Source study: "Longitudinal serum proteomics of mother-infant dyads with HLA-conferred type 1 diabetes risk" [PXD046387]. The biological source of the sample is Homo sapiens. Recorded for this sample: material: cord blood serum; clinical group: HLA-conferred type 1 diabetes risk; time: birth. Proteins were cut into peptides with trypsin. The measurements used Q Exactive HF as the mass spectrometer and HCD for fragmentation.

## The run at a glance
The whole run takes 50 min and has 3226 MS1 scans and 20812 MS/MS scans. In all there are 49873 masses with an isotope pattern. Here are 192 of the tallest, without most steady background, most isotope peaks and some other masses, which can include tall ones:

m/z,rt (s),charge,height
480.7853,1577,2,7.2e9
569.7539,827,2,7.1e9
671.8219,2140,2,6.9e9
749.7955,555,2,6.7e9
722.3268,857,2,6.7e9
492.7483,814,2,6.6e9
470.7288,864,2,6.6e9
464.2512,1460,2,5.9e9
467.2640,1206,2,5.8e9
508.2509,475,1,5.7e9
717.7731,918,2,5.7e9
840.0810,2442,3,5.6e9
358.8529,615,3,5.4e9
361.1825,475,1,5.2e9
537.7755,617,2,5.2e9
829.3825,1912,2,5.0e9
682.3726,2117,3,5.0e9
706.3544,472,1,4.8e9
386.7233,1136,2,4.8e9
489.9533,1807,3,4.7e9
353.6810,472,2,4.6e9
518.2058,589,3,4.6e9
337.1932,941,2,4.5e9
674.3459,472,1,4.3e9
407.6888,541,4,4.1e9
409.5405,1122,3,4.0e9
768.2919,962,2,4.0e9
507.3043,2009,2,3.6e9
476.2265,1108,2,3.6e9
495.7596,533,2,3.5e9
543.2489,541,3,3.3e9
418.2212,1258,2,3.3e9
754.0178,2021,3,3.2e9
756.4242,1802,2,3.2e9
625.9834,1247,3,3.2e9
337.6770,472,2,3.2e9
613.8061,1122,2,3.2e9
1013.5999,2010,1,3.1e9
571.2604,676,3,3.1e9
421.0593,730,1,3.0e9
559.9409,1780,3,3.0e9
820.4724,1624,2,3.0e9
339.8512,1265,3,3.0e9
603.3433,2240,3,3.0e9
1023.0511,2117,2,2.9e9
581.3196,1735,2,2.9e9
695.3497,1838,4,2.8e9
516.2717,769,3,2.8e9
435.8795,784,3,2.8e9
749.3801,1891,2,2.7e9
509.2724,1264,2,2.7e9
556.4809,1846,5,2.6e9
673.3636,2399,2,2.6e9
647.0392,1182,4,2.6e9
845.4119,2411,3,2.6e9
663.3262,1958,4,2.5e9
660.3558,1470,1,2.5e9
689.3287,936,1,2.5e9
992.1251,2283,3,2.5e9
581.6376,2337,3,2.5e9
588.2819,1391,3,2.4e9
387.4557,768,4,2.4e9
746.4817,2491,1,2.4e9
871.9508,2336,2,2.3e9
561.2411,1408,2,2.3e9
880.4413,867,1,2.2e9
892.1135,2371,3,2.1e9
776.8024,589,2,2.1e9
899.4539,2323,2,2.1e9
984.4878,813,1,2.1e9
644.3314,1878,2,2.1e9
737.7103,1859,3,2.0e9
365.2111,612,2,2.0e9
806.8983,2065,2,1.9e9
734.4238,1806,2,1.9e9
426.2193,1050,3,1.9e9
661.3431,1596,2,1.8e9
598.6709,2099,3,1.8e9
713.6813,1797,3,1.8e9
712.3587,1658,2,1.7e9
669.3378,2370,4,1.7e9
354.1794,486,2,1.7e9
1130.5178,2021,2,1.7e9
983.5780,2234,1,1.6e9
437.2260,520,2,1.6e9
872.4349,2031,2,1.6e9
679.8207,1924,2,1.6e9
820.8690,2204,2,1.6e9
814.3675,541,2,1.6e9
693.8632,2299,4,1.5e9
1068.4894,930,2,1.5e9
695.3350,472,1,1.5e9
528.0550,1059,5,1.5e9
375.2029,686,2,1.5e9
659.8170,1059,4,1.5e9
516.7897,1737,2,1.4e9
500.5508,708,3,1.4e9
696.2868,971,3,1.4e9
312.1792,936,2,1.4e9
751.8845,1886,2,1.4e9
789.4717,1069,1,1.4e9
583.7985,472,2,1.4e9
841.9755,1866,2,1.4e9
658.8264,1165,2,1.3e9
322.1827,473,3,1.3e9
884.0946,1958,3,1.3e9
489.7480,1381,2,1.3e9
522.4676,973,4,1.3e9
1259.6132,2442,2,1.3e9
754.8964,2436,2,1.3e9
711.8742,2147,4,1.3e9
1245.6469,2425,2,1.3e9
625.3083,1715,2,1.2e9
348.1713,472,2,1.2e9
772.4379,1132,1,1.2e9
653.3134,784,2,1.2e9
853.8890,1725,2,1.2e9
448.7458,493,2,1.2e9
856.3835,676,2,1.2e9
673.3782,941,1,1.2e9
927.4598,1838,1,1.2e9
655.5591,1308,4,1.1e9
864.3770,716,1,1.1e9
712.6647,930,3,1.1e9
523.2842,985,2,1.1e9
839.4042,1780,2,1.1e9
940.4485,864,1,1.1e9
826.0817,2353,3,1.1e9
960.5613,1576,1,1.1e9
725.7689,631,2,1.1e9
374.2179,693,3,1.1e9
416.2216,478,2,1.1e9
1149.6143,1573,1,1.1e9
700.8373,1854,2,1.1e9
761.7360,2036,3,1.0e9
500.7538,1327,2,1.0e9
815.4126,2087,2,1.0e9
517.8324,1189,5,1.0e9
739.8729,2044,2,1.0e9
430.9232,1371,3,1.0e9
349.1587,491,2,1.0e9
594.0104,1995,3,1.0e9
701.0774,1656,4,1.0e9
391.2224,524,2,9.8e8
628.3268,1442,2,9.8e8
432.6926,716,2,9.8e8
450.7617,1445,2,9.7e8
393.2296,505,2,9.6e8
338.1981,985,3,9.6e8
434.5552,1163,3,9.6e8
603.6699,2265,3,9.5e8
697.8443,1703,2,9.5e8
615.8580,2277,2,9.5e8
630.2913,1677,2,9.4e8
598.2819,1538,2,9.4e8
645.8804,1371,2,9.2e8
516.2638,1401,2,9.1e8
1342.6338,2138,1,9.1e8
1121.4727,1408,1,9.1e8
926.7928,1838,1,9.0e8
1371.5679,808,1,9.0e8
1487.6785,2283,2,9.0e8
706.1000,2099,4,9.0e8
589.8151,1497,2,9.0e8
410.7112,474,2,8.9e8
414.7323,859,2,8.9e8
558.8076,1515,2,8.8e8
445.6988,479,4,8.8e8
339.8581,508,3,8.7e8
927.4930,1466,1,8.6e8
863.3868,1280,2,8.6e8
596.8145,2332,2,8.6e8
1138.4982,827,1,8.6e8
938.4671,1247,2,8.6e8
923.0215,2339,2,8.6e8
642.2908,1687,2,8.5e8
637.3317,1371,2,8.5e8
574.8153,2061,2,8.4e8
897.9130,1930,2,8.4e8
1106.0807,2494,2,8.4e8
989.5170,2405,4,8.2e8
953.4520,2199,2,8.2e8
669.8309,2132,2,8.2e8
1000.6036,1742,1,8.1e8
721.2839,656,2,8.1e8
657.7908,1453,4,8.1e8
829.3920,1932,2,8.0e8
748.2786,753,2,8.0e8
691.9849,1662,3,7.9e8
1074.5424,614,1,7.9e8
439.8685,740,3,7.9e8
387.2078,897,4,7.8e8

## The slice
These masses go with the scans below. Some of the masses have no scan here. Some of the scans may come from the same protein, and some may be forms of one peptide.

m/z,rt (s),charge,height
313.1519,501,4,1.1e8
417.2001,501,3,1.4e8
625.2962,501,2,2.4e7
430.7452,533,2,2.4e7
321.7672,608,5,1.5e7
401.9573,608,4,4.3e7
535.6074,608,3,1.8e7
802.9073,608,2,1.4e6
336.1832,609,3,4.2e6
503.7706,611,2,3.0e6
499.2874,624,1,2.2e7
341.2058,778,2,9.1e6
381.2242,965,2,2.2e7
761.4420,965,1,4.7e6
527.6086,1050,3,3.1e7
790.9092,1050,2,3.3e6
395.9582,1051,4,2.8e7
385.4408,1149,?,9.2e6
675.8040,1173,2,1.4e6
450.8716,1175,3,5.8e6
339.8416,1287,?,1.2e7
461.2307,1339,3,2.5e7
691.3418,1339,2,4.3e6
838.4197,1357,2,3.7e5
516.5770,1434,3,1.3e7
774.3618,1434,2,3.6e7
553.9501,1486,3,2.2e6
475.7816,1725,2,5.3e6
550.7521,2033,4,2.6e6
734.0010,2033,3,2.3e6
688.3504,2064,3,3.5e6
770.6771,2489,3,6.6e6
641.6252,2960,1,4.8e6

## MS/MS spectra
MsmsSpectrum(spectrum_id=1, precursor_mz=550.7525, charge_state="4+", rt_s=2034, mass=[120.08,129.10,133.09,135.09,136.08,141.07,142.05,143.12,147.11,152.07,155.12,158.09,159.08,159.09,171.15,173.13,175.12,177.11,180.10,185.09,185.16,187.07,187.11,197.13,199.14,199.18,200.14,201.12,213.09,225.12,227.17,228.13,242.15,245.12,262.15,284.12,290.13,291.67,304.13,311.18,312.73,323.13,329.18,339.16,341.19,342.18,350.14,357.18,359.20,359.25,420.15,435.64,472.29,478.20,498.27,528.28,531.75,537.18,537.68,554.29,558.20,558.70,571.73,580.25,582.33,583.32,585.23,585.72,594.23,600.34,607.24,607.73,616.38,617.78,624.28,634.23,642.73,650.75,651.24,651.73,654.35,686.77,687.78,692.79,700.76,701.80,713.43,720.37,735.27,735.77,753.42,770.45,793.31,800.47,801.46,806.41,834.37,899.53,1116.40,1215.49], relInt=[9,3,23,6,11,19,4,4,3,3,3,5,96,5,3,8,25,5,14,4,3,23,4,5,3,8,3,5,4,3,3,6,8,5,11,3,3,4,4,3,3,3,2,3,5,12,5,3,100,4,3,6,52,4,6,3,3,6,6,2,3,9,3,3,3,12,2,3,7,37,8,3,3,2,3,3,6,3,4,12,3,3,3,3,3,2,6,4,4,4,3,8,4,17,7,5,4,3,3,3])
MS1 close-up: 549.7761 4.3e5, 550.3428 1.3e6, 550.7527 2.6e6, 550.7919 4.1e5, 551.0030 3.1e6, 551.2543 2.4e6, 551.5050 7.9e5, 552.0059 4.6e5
Labelled peaks: y1-17 158.09 | a2 159.08 | int(SL-28) 173.13 | y1 175.12 | y3^2 180.10 | int(PS) 185.09 | b2 187.07 | int(VS) 187.11 | int(SL) 201.12 | y4-17^2 228.13 | int(LQ) 242.15 | y2-17 245.12 | y2 262.15 | b3 284.12 | y5-18^2 291.67 | y3-18 341.19 | y3-17 342.18 | y3 359.20 | y4 472.29 | b9^2 537.18 | b9^2 iso1 537.68 | y5-18 582.33 | y5-17 583.32 | y5 600.34 | b11^2 651.24 | b12^2 700.76 | y6 713.43 | b13-18^2 735.27 | b13-17^2 735.77 | y7 800.47 | y8 899.53
What it could be:
#1 DAPDHQELNLDVSLQLPSR with an iron(III) ion in place of three protons (+52.911 Da) (unlocalised) (fairly high)

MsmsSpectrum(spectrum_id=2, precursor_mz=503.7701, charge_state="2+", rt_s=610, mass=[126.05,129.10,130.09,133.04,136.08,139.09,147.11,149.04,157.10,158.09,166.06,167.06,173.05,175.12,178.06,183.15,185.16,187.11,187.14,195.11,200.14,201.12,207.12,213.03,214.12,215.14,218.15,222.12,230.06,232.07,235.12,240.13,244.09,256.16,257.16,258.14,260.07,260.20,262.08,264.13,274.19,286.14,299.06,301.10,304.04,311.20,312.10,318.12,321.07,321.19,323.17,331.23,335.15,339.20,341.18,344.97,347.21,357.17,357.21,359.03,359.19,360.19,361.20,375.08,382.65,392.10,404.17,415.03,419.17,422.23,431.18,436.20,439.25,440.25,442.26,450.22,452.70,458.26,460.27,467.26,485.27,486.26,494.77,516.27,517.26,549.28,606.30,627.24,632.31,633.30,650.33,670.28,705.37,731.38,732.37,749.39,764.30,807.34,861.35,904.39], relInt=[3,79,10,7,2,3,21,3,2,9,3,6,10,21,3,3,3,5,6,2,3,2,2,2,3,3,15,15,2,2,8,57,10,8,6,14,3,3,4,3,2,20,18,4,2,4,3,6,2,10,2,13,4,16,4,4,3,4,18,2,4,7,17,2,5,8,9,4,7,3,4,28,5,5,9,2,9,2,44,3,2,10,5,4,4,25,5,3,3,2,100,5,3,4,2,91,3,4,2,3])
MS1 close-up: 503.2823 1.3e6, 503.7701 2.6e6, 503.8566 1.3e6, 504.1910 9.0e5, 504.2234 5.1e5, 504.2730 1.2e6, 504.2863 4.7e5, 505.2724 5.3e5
Labelled peaks: C(cam) immonium 133.04 | y1-17 158.09 | y1 175.12 | int(TI-28) 187.14 | int(VT) 201.12 | int(TI) 215.14 | b2-18 240.13 | b2 258.14 | int(TC[Carbamidomethyl]) 262.08 | y2-17 318.12 | y2 335.15 | b3-18 339.20 | b3 357.21 | y3-17 419.17 | y3 436.20 | y7^2 439.25 | b4-18 440.25 | b4 458.26 | precursor-18^2 494.77 | y4 549.28 | y5-18 632.31 | y5-17 633.30 | y5 650.33 | y6-18 731.38 | y6-17 732.37 | y6 749.39
What it could be:
#1 EKVTITC[Carbamidomethyl]R (high)

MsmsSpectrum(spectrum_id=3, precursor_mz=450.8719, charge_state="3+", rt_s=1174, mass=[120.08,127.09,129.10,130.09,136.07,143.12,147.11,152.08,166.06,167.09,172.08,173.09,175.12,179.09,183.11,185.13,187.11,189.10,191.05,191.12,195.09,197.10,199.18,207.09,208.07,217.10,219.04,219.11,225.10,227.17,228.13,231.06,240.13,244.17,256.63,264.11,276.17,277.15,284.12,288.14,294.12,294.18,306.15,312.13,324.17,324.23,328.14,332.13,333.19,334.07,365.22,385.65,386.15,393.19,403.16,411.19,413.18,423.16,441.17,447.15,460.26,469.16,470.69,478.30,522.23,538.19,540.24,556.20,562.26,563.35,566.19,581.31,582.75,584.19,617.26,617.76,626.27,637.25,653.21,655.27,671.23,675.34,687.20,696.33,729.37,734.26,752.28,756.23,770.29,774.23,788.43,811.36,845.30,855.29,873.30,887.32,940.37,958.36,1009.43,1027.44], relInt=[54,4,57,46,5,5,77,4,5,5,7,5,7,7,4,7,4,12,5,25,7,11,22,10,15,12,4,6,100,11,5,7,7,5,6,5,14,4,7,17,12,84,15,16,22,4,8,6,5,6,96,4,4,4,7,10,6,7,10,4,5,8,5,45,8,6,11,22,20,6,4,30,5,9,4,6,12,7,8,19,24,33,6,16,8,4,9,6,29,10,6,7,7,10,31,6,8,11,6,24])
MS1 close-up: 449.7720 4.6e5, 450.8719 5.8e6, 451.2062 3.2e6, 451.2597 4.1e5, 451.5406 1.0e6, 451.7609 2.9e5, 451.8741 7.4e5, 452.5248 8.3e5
Labelled peaks: F immonium 120.08 | y1-18 129.10 | y1-17 130.09 | y1 147.11 | y3^2 183.11 | int(LA) 185.13 | b2 187.11 | int(CL-28) 189.10 | int(DC-28) 191.05 | int(AF-28) 191.12 | int(SH-28) 197.10 | int(SH-18) 207.09 | int(CL) 217.10 | int(DC) 219.04 | int(AF) 219.11 | int(SH) 225.10 | int(DD) 231.06 | y2-18 276.17 | y2-17 277.15 | int(CLA) 288.14 | y2 294.18 | b3-18 306.15 | int(SHS) 312.13 | b3 324.17 | b6^2 328.14 | int(DCL) 332.13 | int(DDC) 334.07 | y3 365.22 | b7^2 385.65 | b4-18 393.19 | int(DCLA) 403.16 | b4 411.19 | int(SHSE) 441.17 | int(HSED) 469.16 | y4 478.30 | b5-18 522.23 | b5 540.24 | y5 581.31 | y10^2 582.75 | y11-18^2 617.26 | y11-18^2 iso1 617.76 | y11^2 626.27 | b6-18 637.25 | b6 655.27 | y6 696.33 | b7-18 752.28 | b7 770.29 | y7 811.36 | a8 845.30 | b8-18 855.29 | b8 873.30 | y9-18 1009.43 | y9 1027.44
What it could be:
#1 VSHSEDDCLAFK (high)

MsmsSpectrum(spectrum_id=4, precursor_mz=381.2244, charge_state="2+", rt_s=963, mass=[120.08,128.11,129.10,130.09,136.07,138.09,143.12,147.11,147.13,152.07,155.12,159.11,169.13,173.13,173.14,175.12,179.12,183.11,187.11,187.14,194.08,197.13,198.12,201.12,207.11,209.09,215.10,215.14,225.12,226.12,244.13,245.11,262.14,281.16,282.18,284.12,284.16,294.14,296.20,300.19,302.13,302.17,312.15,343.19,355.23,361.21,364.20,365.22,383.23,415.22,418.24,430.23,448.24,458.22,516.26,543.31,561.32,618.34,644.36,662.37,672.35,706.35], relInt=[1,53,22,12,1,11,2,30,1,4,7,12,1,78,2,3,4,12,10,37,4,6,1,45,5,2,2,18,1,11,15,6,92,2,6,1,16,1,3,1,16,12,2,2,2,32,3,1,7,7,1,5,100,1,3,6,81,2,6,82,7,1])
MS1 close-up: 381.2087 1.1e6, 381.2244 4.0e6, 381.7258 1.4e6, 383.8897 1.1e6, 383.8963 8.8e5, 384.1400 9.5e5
Labelled peaks: y1-18 129.10 | y1-17 130.09 | y1 147.11 | int(SV-28) 159.11 | a2 173.13 | b2-18 183.11 | int(SV) 187.11 | int(TI-28) 187.14 | int(TI-18) 197.13 | b2 201.12 | int(VD) 215.10 | int(TI) 215.14 | y2-18 244.13 | y2-17 245.11 | y2 262.14 | y5^2 281.16 | int(ISV-18) 282.18 | int(SVD-18) 284.12 | int(TIS-18) 284.16 | b3-18 296.20 | int(ISV) 300.19 | int(SVD) 302.13 | int(TIS) 302.17 | y3-18 343.19 | y3 361.21 | b4-18 383.23 | int(ISVD) 415.22 | y4-18 430.23 | y4 448.24 | y5-18 543.31 | y5 561.32 | y6-18 644.36 | y6 662.37
What it could be:
#1 VTISVDK (high)

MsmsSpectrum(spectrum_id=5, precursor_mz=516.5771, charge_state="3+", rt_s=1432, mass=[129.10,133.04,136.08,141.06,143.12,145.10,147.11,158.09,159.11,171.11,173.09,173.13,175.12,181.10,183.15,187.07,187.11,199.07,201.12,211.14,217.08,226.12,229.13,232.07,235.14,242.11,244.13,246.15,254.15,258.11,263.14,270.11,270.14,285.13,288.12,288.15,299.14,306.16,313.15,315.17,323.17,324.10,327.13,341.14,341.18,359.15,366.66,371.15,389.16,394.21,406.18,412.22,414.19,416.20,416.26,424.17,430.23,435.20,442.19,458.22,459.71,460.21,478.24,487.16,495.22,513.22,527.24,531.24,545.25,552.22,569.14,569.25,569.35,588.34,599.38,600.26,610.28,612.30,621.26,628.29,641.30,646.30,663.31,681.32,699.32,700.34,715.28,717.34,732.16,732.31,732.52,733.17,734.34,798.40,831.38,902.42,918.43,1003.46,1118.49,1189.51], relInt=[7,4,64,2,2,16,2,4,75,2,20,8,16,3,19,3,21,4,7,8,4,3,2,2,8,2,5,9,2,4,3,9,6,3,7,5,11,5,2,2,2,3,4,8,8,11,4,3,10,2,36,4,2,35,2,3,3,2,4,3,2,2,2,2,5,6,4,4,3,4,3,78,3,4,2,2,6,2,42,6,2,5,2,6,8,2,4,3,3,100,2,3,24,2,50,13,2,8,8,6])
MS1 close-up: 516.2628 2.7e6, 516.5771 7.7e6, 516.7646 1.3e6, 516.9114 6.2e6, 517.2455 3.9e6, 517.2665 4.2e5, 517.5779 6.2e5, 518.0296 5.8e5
Labelled peaks: C(cam) immonium 133.04 | Y immonium 136.08 | int(AV-28) 143.12 | int(TA-28) 145.10 | y1-17 158.09 | a2 159.11 | int(AV) 171.11 | int(TA) 173.09 | int(VT-28) 173.13 | y1 175.12 | int(AD) 187.07 | b2 187.11 | int(DT-18) 199.07 | int(VT) 201.12 | int(DT) 217.08 | int(TAA-18) 226.12 | y2-17 229.13 | int(C[Carbamidomethyl]A) 232.07 | int(VY-28) 235.14 | int(TAA) 244.13 | y2 246.15 | int(AAD) 258.11 | int(VY) 263.14 | int(ADT-18) 270.11 | b3-18 270.14 | y4^2 285.13 | int(ADT) 288.12 | b3 288.15 | int(YY-28) 299.14 | int(YC[Carbamidomethyl]) 324.10 | int(YY) 327.13 | b4-18 341.18 | int(TAAD) 359.15 | y5^2 366.66 | y3-17 389.16 | y3 406.18 | b5-18 412.22 | b5 430.23 | int(YYC[Carbamidomethyl]) 487.16 | b6-18 527.24 | b6 545.25 | y4-17 552.22 | y4 569.25 | b7-18 628.29 | b7 646.30 | b8-18 699.32 | y5-17 715.28 | b8 717.34 | y5 732.31 | b9-18 798.40 | y6 831.38 | y7 902.42 | y8 1003.46 | y9 1118.49 | y10 1189.51
What it could be:
#1 SVTAADTAVYYC[Carbamidomethyl]AR (high)

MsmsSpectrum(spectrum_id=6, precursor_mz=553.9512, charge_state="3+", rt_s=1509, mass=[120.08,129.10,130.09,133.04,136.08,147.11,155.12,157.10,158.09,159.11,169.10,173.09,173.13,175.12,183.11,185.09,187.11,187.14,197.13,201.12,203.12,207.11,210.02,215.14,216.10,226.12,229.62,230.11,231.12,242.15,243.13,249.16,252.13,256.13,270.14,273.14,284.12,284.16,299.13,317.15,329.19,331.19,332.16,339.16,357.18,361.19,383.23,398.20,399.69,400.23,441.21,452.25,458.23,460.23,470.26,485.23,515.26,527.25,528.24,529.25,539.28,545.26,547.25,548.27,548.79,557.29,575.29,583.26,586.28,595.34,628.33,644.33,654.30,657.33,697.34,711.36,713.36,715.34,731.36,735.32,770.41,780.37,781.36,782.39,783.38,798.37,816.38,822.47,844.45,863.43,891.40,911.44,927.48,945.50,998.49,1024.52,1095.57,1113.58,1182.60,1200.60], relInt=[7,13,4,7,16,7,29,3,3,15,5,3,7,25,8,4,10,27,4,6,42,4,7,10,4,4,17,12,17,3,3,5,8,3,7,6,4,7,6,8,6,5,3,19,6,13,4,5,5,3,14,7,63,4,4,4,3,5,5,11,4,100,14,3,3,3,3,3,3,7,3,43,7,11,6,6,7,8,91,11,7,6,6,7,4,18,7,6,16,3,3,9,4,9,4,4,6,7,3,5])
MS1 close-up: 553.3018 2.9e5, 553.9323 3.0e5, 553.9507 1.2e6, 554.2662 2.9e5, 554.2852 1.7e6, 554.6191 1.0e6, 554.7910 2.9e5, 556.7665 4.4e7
Labelled peaks: int(SP-28) 157.10 | y1-17 158.09 | int(SV-28) 159.11 | int(PA) 169.10 | int(AT) 173.09 | int(LS-28) 173.13 | y1 175.12 | int(LS-18) 183.11 | int(SP) 185.09 | int(SV) 187.11 | int(TL-28) 187.14 | int(TL-18) 197.13 | int(LS) 201.12 | a2 203.12 | int(TL) 215.14 | int(QS) 216.10 | y4^2 229.62 | int(TQ) 230.11 | b2 231.12 | int(PAT-18) 252.13 | int(SPA) 256.13 | int(PAT) 270.14 | y5^2 273.14 | int(PGE) 284.12 | int(VSP) 284.16 | int(TQS-18) 299.13 | int(TQS) 317.15 | b3 332.16 | y7-18^2 357.18 | int(PATL) 383.23 | y4-17 441.21 | y4 458.23 | int(PATLS) 470.26 | y5-18 527.25 | y5-17 528.24 | y5 545.26 | b5 547.25 | precursor-17^3 548.27 | y11^2 557.29 | y6 644.33 | b7-18 697.34 | y7-18 713.36 | b7 715.34 | y7 731.36 | b8-18 798.37 | b8 816.38 | y8 844.45 | y9-18 927.48 | y9 945.50 | b10-18 998.49 | y11-18 1095.57 | y11 1113.58 | y12-18 1182.60
What it could be:
#1 VMTQSPATLSVSPGER (high)

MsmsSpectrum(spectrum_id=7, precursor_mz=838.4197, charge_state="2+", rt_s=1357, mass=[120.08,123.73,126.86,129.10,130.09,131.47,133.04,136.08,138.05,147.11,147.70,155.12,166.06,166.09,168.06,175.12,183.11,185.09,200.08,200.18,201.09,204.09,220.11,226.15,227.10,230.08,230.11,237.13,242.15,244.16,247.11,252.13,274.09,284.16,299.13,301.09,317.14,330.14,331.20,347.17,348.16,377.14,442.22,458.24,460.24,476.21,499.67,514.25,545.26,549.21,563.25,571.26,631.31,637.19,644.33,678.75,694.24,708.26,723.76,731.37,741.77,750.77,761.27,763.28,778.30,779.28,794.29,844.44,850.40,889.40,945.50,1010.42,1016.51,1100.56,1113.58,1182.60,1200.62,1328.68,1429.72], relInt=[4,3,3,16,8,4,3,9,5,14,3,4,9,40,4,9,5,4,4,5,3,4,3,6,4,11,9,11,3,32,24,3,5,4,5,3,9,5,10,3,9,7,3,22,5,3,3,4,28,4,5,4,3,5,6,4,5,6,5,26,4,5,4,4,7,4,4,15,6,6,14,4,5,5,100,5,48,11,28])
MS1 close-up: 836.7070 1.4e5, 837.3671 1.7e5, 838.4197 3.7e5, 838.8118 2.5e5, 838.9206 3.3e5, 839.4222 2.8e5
Compared with scan 6, this peptide measures about 15.99 Da heavier. Shared peaks include scan 6's y1, y4, y5, y6, y7, y8, y9 and y11. Shifted by that mass: that scan's b2 to 247.11, b3 to 348.16, b5 to 563.25.
Labelled peaks: y1 175.12 | b2-64 183.11 | int(SP) 185.09 | int(TQ) 230.11 | b2 247.11 | b3-64 284.16 | int(TQS-18) 299.13 | int(TQS) 317.14 | b3-18 330.14 | b3 348.16 | int(M[Oxidation]TQ) 377.14 | y4 458.24 | b4 476.21 | y5 545.26 | b5 563.25 | y6 644.33 | y7 731.37 | y8 844.44 | y9 945.50 | y11 1113.58 | y12-18 1182.60 | y12 1200.62 | y13 1328.68 | y14 1429.72
What it could be:
#1 VM[Oxidation]TQSPATLSVSPGER (high)

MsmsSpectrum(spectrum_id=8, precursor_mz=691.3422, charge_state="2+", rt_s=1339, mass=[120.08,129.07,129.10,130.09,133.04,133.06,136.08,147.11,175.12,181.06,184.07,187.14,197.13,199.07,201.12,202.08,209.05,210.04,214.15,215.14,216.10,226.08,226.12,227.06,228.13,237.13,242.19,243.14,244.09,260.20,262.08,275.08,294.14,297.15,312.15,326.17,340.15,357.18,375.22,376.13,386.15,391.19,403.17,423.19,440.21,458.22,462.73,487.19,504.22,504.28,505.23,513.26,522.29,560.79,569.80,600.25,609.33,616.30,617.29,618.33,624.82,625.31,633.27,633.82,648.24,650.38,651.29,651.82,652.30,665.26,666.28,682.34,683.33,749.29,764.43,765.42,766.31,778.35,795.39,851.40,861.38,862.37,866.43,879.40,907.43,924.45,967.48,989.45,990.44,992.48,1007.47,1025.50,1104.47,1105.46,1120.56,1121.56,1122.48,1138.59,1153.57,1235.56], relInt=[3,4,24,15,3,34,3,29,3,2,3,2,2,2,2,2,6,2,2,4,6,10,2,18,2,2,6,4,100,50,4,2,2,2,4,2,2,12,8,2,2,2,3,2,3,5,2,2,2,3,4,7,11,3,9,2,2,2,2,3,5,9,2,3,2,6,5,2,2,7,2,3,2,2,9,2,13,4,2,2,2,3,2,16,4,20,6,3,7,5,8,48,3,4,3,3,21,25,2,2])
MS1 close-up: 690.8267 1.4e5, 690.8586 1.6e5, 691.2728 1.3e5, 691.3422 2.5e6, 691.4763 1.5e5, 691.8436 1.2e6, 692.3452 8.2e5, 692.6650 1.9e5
Labelled peaks: F immonium 120.08 | y1-18 129.10 | y1-17 130.09 | C(cam) immonium 133.04 | y1 147.11 | int(LT-28) 187.14 | int(LT-18) 197.13 | int(LT) 215.14 | a2 216.10 | b2-18 226.08 | b2-17 227.06 | y2-18 242.19 | int(NK) 243.14 | b2 244.09 | y2 260.20 | int(TC[Carbamidomethyl]) 262.08 | int(C[Carbamidomethyl]N) 275.08 | b3-17 340.15 | b3 357.18 | y3 375.22 | int(TC[Carbamidomethyl]N) 376.13 | int(KFD) 391.19 | int(C[Carbamidomethyl]NK) 403.17 | b4-18 440.21 | b4 458.22 | y7^2 462.73 | y4-18 504.28 | int(NKFD) 505.23 | y8^2 513.26 | y4 522.29 | y9-18^2 560.79 | y9^2 569.80 | y10-18^2 624.82 | y10-17^2 625.31 | y10^2 633.82 | y5 650.38 | precursor-18^2 682.34 | y6 764.43 | y7-17 907.43 | y7 924.45 | b8-18 989.45 | b8-17 990.44 | y8 1025.50 | b9-18 1104.47 | b9-17 1105.46 | y9-17 1121.56 | b9 1122.48 | y9 1138.59 | b10 1235.56
What it could be:
#1 DQLTC[Carbamidomethyl]NKFDLK (high)

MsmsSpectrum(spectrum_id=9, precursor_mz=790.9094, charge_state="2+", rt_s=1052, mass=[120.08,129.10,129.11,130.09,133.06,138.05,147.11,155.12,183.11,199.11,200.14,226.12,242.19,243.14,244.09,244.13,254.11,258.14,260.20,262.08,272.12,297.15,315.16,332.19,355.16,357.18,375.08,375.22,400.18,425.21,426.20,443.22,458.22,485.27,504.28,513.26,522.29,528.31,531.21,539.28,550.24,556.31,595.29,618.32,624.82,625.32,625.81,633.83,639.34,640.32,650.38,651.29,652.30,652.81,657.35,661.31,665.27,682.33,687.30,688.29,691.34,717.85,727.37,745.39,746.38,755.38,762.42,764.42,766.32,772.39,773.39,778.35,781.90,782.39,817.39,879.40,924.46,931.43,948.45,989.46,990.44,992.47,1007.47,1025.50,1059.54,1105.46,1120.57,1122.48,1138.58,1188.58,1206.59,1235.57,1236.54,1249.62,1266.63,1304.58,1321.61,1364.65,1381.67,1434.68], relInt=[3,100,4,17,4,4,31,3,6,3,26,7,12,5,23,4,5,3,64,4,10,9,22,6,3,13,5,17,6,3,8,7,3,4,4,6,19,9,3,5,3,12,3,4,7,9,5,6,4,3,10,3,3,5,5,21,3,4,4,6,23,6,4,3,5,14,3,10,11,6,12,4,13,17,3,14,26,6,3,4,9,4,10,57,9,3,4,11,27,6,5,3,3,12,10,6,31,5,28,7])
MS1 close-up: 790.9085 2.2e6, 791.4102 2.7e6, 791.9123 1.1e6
Against scan 8, this peptide measures about 199.13 Da heavier. Recurring here: scan 8's y4, y5, y6, y7, y8, y8^2, y9 and y10^2. Shifted by that mass: that scan's b2 to 443.22 (b4 here), b3 to 556.31 (b5 here), b4 to 657.35 (b6 here), b9 to 1321.61 (b11 here), b10 to 1434.68 (b12 here).
Labelled peaks: F immonium 120.08 | y1-18 129.10 | y1-17 130.09 | y1 147.11 | b2-17 183.11 | b2 200.14 | y2-18 242.19 | int(NK) 243.14 | int(DQ) 244.09 | int(KD) 244.13 | y2 260.20 | int(TC[Carbamidomethyl]) 262.08 | b3-18 297.15 | b3 315.16 | int(DQL) 357.18 | y3 375.22 | b4-18 425.21 | b4-17 426.20 | b4 443.22 | int(DQLT) 458.22 | int(KDQL) 485.27 | y4-18 504.28 | y8^2 513.26 | y4 522.29 | a5 528.31 | b5-17 539.28 | int(C[Carbamidomethyl]NKF) 550.24 | b5 556.31 | b10-17^2 595.29 | y10-18^2 624.82 | y10-17^2 625.32 | y10^2 633.83 | b6-18 639.34 | b6-17 640.32 | y5 650.38 | b11-18^2 652.30 | b6 657.35 | b11^2 661.31 | y11-18^2 682.33 | y11^2 691.34 | b12^2 717.85 | y12-18^2 746.38 | y12^2 755.38 | y6 764.42 | precursor-18^2 781.90 | precursor-17^2 782.39 | b7 817.39 | y7 924.46 | b8 931.43 | y8 1025.50 | y9-18 1120.57 | y9 1138.58 | b10-18 1188.58 | b10 1206.59 | y10-17 1249.62 | y10 1266.63 | b11-17 1304.58 | b11 1321.61 | y11-17 1364.65 | y11 1381.67 | b12 1434.68
What it could be:
#1 AKDQLTC[Carbamidomethyl]NKFDLK (high)

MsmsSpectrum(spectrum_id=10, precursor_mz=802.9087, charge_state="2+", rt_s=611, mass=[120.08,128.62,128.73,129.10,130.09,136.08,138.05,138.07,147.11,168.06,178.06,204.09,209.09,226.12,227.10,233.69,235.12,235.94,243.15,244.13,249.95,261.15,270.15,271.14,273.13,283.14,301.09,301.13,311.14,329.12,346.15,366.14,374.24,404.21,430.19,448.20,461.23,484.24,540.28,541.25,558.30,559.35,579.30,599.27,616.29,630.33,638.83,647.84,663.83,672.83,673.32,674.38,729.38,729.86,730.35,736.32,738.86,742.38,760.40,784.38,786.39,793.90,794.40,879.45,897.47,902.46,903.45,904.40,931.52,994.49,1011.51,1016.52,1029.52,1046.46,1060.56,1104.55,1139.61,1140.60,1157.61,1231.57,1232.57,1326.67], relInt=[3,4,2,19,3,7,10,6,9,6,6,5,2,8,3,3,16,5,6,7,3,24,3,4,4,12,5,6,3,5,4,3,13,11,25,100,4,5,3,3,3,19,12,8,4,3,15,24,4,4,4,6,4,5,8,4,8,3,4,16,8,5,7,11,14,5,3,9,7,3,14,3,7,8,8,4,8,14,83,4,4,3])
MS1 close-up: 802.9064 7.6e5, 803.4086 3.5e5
Labelled peaks: F immonium 120.08 | y1-18 129.10 | y1-17 130.09 | Y immonium 136.08 | y1 147.11 | int(PE-18) 209.09 | int(PE) 227.10 | int(HP) 235.12 | y2-18 243.15 | y2-17 244.13 | y2 261.15 | int(YH-28) 273.13 | a2 283.14 | int(YH) 301.13 | b2 311.14 | y3 374.24 | b3-18 430.19 | b3 448.20 | int(PEKE) 484.24 | y5 559.35 | y10^2 579.30 | int(PEKED) 599.27 | b10^2 616.29 | y11-18^2 638.83 | y11^2 647.84 | b11-18^2 663.83 | b11^2 672.83 | y6 674.38 | y12^2 729.38 | b12^2 729.86 | b6-18 784.38 | y7-17 786.39 | precursor-18^2 793.90 | precursor-17^2 794.40 | y8 931.52 | b8 1046.46 | y9 1060.56 | y10-18 1139.61 | y10-17 1140.60 | y10 1157.61 | b10 1231.57 | b10 iso1 1232.57
What it could be:
#1 FYHPEKEDGKLNK (high)

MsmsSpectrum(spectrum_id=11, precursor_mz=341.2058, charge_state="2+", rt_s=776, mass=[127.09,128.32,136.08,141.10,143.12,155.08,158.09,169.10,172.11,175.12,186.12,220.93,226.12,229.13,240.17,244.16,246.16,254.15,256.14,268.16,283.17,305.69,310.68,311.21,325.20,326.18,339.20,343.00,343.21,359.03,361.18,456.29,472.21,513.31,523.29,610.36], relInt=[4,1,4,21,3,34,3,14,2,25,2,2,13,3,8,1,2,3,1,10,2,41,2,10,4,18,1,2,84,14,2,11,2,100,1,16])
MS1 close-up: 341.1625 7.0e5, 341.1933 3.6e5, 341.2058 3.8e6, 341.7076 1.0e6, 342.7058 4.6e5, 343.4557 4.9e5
Labelled peaks: int(PG-28) 127.09 | a2 141.10 | int(PG) 155.08 | b2 169.10 | b3 226.12 | int(PGL) 268.16 | y6^2 305.69 | a4 311.21 | y3-18 325.20 | y3-17 326.18 | b4 339.20 | y3 343.21 | y4 456.29 | y5 513.31 | y6 610.36
What it could be:
#1 APGLRAP (very low)
#2 APAPVAR (very low)

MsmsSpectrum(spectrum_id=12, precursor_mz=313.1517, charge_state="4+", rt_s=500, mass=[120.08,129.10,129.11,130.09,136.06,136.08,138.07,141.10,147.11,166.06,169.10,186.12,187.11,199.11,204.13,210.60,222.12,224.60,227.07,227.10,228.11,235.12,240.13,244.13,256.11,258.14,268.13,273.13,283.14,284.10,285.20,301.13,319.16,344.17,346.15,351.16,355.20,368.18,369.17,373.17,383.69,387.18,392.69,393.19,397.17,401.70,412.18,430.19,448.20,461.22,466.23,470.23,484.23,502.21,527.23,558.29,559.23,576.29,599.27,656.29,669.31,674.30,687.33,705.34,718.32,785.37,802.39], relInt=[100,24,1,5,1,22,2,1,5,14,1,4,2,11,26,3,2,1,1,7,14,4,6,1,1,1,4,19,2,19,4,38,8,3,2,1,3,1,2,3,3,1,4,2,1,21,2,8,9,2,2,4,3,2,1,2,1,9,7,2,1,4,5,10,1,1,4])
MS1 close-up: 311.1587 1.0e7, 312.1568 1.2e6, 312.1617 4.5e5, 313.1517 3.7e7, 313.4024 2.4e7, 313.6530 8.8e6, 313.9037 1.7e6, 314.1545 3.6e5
Compared with scan 10, this peptide measures about 355.23 Da lighter. Recurring here: scan 10's b3 and y1. Shifted by that mass, divided by the ion's charge: scan 10's y5 to 204.13 (y2 here), y6 to 319.16 (y3 here), y8 to 576.29 (y5 here), y9 to 705.34 (y6 here), y11^2 to 470.23 (y8^2 here).
Labelled peaks: F immonium 120.08 | y1-18 129.10 | y1-17 130.09 | Y immonium 136.08 | y1 147.11 | y2-18 186.12 | y2-17 187.11 | int(PE-28) 199.11 | y2 204.13 | b3^2 224.60 | int(PE) 227.10 | int(HP) 235.12 | int(EK-18) 240.13 | int(EK) 258.14 | b6^3 268.13 | b4^2 273.13 | a2 283.14 | int(YH) 301.13 | y3 319.16 | y6-18^2 344.17 | int(PEK) 355.20 | y9^3 368.18 | int(EKE-18) 369.17 | int(KED) 373.17 | int(EKE) 387.18 | b6-18^2 392.69 | b6-17^2 393.19 | b6^2 401.70 | b3-18 430.19 | b3 448.20 | y8-18^2 461.22 | y8^2 470.23 | int(PEKE) 484.23 | int(EKED) 502.21 | int(YHPE) 527.23 | y5-18 558.29 | y5 576.29 | int(PEKED) 599.27 | b5-18 656.29 | b5 674.30 | y6-18 687.33 | y6 705.34 | b6 802.39
What it could be:
#1 FYHPEKEDGK (high)

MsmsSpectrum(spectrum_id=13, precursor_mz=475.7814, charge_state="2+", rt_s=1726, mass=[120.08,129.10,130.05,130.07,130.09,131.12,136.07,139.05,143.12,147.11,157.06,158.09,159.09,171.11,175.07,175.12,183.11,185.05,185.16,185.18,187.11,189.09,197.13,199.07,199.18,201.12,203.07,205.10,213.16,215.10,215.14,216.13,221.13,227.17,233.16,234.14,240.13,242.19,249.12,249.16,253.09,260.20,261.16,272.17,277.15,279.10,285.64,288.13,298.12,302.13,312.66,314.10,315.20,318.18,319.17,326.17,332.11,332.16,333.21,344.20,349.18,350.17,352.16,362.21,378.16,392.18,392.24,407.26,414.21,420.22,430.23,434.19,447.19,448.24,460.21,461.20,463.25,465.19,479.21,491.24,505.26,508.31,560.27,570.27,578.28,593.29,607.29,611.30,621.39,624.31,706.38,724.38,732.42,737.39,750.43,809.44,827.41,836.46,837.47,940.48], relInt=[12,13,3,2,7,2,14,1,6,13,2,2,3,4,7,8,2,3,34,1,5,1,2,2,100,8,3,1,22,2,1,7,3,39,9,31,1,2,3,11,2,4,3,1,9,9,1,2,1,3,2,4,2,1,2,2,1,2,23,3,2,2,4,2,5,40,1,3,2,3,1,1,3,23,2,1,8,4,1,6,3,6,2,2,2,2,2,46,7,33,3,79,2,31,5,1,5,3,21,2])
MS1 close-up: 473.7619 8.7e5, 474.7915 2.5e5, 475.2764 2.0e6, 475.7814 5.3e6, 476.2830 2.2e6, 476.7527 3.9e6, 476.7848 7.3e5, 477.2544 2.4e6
Labelled peaks: Y immonium 136.07 | int(SS-18) 157.06 | int(SS) 175.07 | a2 199.18 | y2-18 201.12 | b2 227.17 | int(IY-28) 249.16 | int(IY) 277.15 | y5-18 430.23 | y5 448.24 | y6-18 593.29 | y6 611.30 | y7-18 706.38 | y7 724.38 | b7 732.42 | y8 837.47
What it could be:
#1 LLIYAASSL (fairly high)

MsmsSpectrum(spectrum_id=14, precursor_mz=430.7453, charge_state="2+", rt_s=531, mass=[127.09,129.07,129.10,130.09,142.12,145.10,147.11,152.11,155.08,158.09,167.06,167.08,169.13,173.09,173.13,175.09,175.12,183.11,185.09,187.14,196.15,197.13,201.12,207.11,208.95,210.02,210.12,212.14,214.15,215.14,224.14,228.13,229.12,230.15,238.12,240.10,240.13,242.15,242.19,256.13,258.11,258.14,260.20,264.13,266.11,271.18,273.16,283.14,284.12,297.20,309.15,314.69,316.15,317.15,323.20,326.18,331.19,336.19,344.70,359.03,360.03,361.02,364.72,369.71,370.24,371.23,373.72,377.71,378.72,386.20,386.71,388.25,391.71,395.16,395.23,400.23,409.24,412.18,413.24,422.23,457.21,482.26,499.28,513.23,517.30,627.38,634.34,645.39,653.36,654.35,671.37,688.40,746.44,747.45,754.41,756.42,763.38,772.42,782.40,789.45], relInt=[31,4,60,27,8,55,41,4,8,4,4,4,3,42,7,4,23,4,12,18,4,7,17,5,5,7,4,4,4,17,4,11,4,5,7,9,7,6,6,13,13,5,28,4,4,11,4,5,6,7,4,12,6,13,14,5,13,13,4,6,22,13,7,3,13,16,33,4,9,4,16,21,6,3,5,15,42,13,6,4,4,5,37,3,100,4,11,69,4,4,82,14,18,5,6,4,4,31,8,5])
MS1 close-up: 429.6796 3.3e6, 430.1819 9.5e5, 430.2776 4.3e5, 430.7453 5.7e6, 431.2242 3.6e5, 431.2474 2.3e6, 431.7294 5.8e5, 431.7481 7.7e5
Labelled peaks: y1-18 129.10 | y1-17 130.09 | y1 147.11 | y2-18 242.19 | y2 260.20 | y5-17^2 314.69 | y5^2 323.20 | y6-18^2 364.72 | y3-18 370.24 | y3-17 371.23 | y6^2 373.72 | int(EKQ) 386.20 | y3 388.25 | precursor-17^2 422.23 | int(EKQL) 499.28 | y5-18 627.38 | y5 645.39 | y6 746.44
What it could be:
#1 NTEKQLK (low)
#2 ATVNSQLK (very low)
Different peptides fit this precursor.

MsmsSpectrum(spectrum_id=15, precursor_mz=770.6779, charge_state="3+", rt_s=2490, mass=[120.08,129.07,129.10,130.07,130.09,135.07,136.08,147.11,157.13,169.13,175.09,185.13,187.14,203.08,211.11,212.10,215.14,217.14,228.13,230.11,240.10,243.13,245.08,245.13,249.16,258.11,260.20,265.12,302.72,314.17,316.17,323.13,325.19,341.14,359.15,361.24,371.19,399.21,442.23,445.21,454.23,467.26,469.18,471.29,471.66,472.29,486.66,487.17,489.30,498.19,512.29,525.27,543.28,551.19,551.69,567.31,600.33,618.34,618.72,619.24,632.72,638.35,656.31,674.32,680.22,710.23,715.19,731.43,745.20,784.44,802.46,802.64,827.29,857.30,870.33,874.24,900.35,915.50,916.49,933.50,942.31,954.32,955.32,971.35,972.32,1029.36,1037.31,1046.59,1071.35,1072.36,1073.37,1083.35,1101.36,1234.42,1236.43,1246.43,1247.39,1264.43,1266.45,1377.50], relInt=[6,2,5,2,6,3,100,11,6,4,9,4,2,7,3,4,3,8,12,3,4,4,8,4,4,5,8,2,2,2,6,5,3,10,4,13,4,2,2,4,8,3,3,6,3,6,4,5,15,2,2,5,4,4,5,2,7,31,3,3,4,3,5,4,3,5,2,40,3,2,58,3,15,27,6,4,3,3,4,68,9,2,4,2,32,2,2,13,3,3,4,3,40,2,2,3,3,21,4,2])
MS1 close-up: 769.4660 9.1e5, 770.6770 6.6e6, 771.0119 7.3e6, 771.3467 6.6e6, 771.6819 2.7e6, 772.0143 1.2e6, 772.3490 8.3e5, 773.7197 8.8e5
Labelled peaks: F immonium 120.08 | y1-18 129.10 | y1-17 130.09 | Y immonium 136.08 | y1 147.11 | int(AI-28) 157.13 | int(MA-28) 175.09 | int(AI) 185.13 | int(TI-28) 187.14 | int(MA) 203.08 | b2-17 211.11 | int(QT-18) 212.10 | int(TI) 215.14 | int(IM-28) 217.14 | b2 228.13 | int(QT) 230.11 | int(EQ-18) 240.10 | int(IE) 243.13 | int(DE) 245.08 | int(IM) 245.13 | int(EQ) 258.11 | y2 260.20 | int(AIE) 314.17 | int(IMA) 316.17 | int(EQT-18) 341.14 | int(EQT) 359.15 | y3 361.24 | int(IEQ) 371.19 | int(AIEQ) 442.23 | int(MAIE) 445.21 | y8^2 467.26 | y4-18 471.29 | y4 489.30 | b5-17 525.27 | y5-18 600.33 | y5 618.34 | b6 710.23 | y6 731.43 | y7 802.46 | b7 857.30 | y8-18 915.50 | y8 933.50 | b8-18 954.32 | b8 972.32 | y9 1046.59 | a9 1073.37 | b9-18 1083.35 | b9 1101.36 | a10 1236.43 | b10-17 1247.39 | b10 1264.43 | b11 1377.50
What it could be:
#1 VQLSNDFDEYIMAIEQTIK + an iron(III) ion in place of three protons (+52.911 Da) (site open) (fairly high)

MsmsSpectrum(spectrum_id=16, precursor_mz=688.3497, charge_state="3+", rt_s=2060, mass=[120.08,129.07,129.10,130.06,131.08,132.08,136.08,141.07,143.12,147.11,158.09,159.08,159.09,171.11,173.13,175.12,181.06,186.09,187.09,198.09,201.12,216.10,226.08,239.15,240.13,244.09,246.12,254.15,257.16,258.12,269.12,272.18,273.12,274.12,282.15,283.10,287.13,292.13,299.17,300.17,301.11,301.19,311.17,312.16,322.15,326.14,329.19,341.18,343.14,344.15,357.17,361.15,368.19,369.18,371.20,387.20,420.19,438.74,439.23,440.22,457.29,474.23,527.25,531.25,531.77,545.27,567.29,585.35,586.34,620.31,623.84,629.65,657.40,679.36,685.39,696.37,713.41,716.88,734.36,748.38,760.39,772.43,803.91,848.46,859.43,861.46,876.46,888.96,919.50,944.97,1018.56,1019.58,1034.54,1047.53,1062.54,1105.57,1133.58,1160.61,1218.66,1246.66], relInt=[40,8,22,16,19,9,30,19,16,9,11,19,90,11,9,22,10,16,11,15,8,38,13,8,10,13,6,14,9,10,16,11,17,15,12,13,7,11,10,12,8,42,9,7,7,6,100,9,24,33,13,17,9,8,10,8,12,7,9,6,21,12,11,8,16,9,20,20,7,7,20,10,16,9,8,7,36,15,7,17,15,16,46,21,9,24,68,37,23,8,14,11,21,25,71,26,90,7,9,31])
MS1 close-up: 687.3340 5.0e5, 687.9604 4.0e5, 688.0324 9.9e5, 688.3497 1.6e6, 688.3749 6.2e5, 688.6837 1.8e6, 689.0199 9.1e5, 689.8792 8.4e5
Labelled peaks: nothing assigned
What it could be: not identified

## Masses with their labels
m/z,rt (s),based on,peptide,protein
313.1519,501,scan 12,FYHPEKEDGK,C3
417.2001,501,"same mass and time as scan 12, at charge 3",FYHPEKEDGK,C3
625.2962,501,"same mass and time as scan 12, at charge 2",FYHPEKEDGK,C3
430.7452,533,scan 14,NTEKQLK (uncertain),-
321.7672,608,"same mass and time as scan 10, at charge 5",FYHPEKEDGKLNK,C3
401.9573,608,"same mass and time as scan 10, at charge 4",FYHPEKEDGKLNK,C3
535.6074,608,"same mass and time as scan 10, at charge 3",FYHPEKEDGKLNK,C3
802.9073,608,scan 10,FYHPEKEDGKLNK,C3
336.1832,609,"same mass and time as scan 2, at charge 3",EKVTITC[Carbamidomethyl]R,IGKV6D-21 (or a close relative)
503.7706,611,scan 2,EKVTITC[Carbamidomethyl]R,IGKV6D-21 (or a close relative)
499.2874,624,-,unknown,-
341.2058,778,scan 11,APGLRAP (only a guess),-
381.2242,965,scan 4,VTISVDK,IGHV4-4 (or a close relative)
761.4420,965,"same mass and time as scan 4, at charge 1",VTISVDK,IGHV4-4 (or a close relative)
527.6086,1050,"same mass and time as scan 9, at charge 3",AKDQLTC[Carbamidomethyl]NKFDLK,C3
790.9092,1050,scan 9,AKDQLTC[Carbamidomethyl]NKFDLK,C3
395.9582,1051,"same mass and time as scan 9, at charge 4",AKDQLTC[Carbamidomethyl]NKFDLK,C3
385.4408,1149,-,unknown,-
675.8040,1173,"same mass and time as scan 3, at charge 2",VSHSEDDCLAFK,C3
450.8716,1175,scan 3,VSHSEDDCLAFK,C3
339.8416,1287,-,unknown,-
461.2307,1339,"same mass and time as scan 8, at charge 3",DQLTC[Carbamidomethyl]NKFDLK,C3
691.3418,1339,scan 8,DQLTC[Carbamidomethyl]NKFDLK,C3
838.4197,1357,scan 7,VM[Oxidation]TQSPATLSVSPGER,IGKV3D-15 (or a close relative)
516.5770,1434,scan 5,SVTAADTAVYYC[Carbamidomethyl]AR,IGHV4-39 (or a close relative)
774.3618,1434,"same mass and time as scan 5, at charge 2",SVTAADTAVYYC[Carbamidomethyl]AR,IGHV4-39 (or a close relative)
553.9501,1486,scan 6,VMTQSPATLSVSPGER,IGKV3D-15 (or a close relative)
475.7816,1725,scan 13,LLIYAASSL,IGKV1D-12 (or a close relative)
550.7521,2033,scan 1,DAPDHQELNLDVSLQLPSR with an iron(III) ion in place of three protons (+52.911 Da); the site is not settled,C3
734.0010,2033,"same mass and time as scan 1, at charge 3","DAPDHQELNLDVSLQLPSR and an iron(III) ion in place of three protons (+52.911 Da), position not fixed by the fragments",C3
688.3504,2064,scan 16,unknown,-
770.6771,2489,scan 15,VQLSNDFDEYIMAIEQTIK with an iron(III) ion in place of three protons (+52.911 Da); the site is not settled,C3
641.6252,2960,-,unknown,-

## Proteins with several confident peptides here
- Scans 1, 3, 8, 9, 10, 12 and 15: 7 peptides of Complement C3 (C3, P01024). These scans cover residues 1285-1303, 1352-1364, 1451-1462, 1492-1504 and 1552-1570 of its 1663 residues.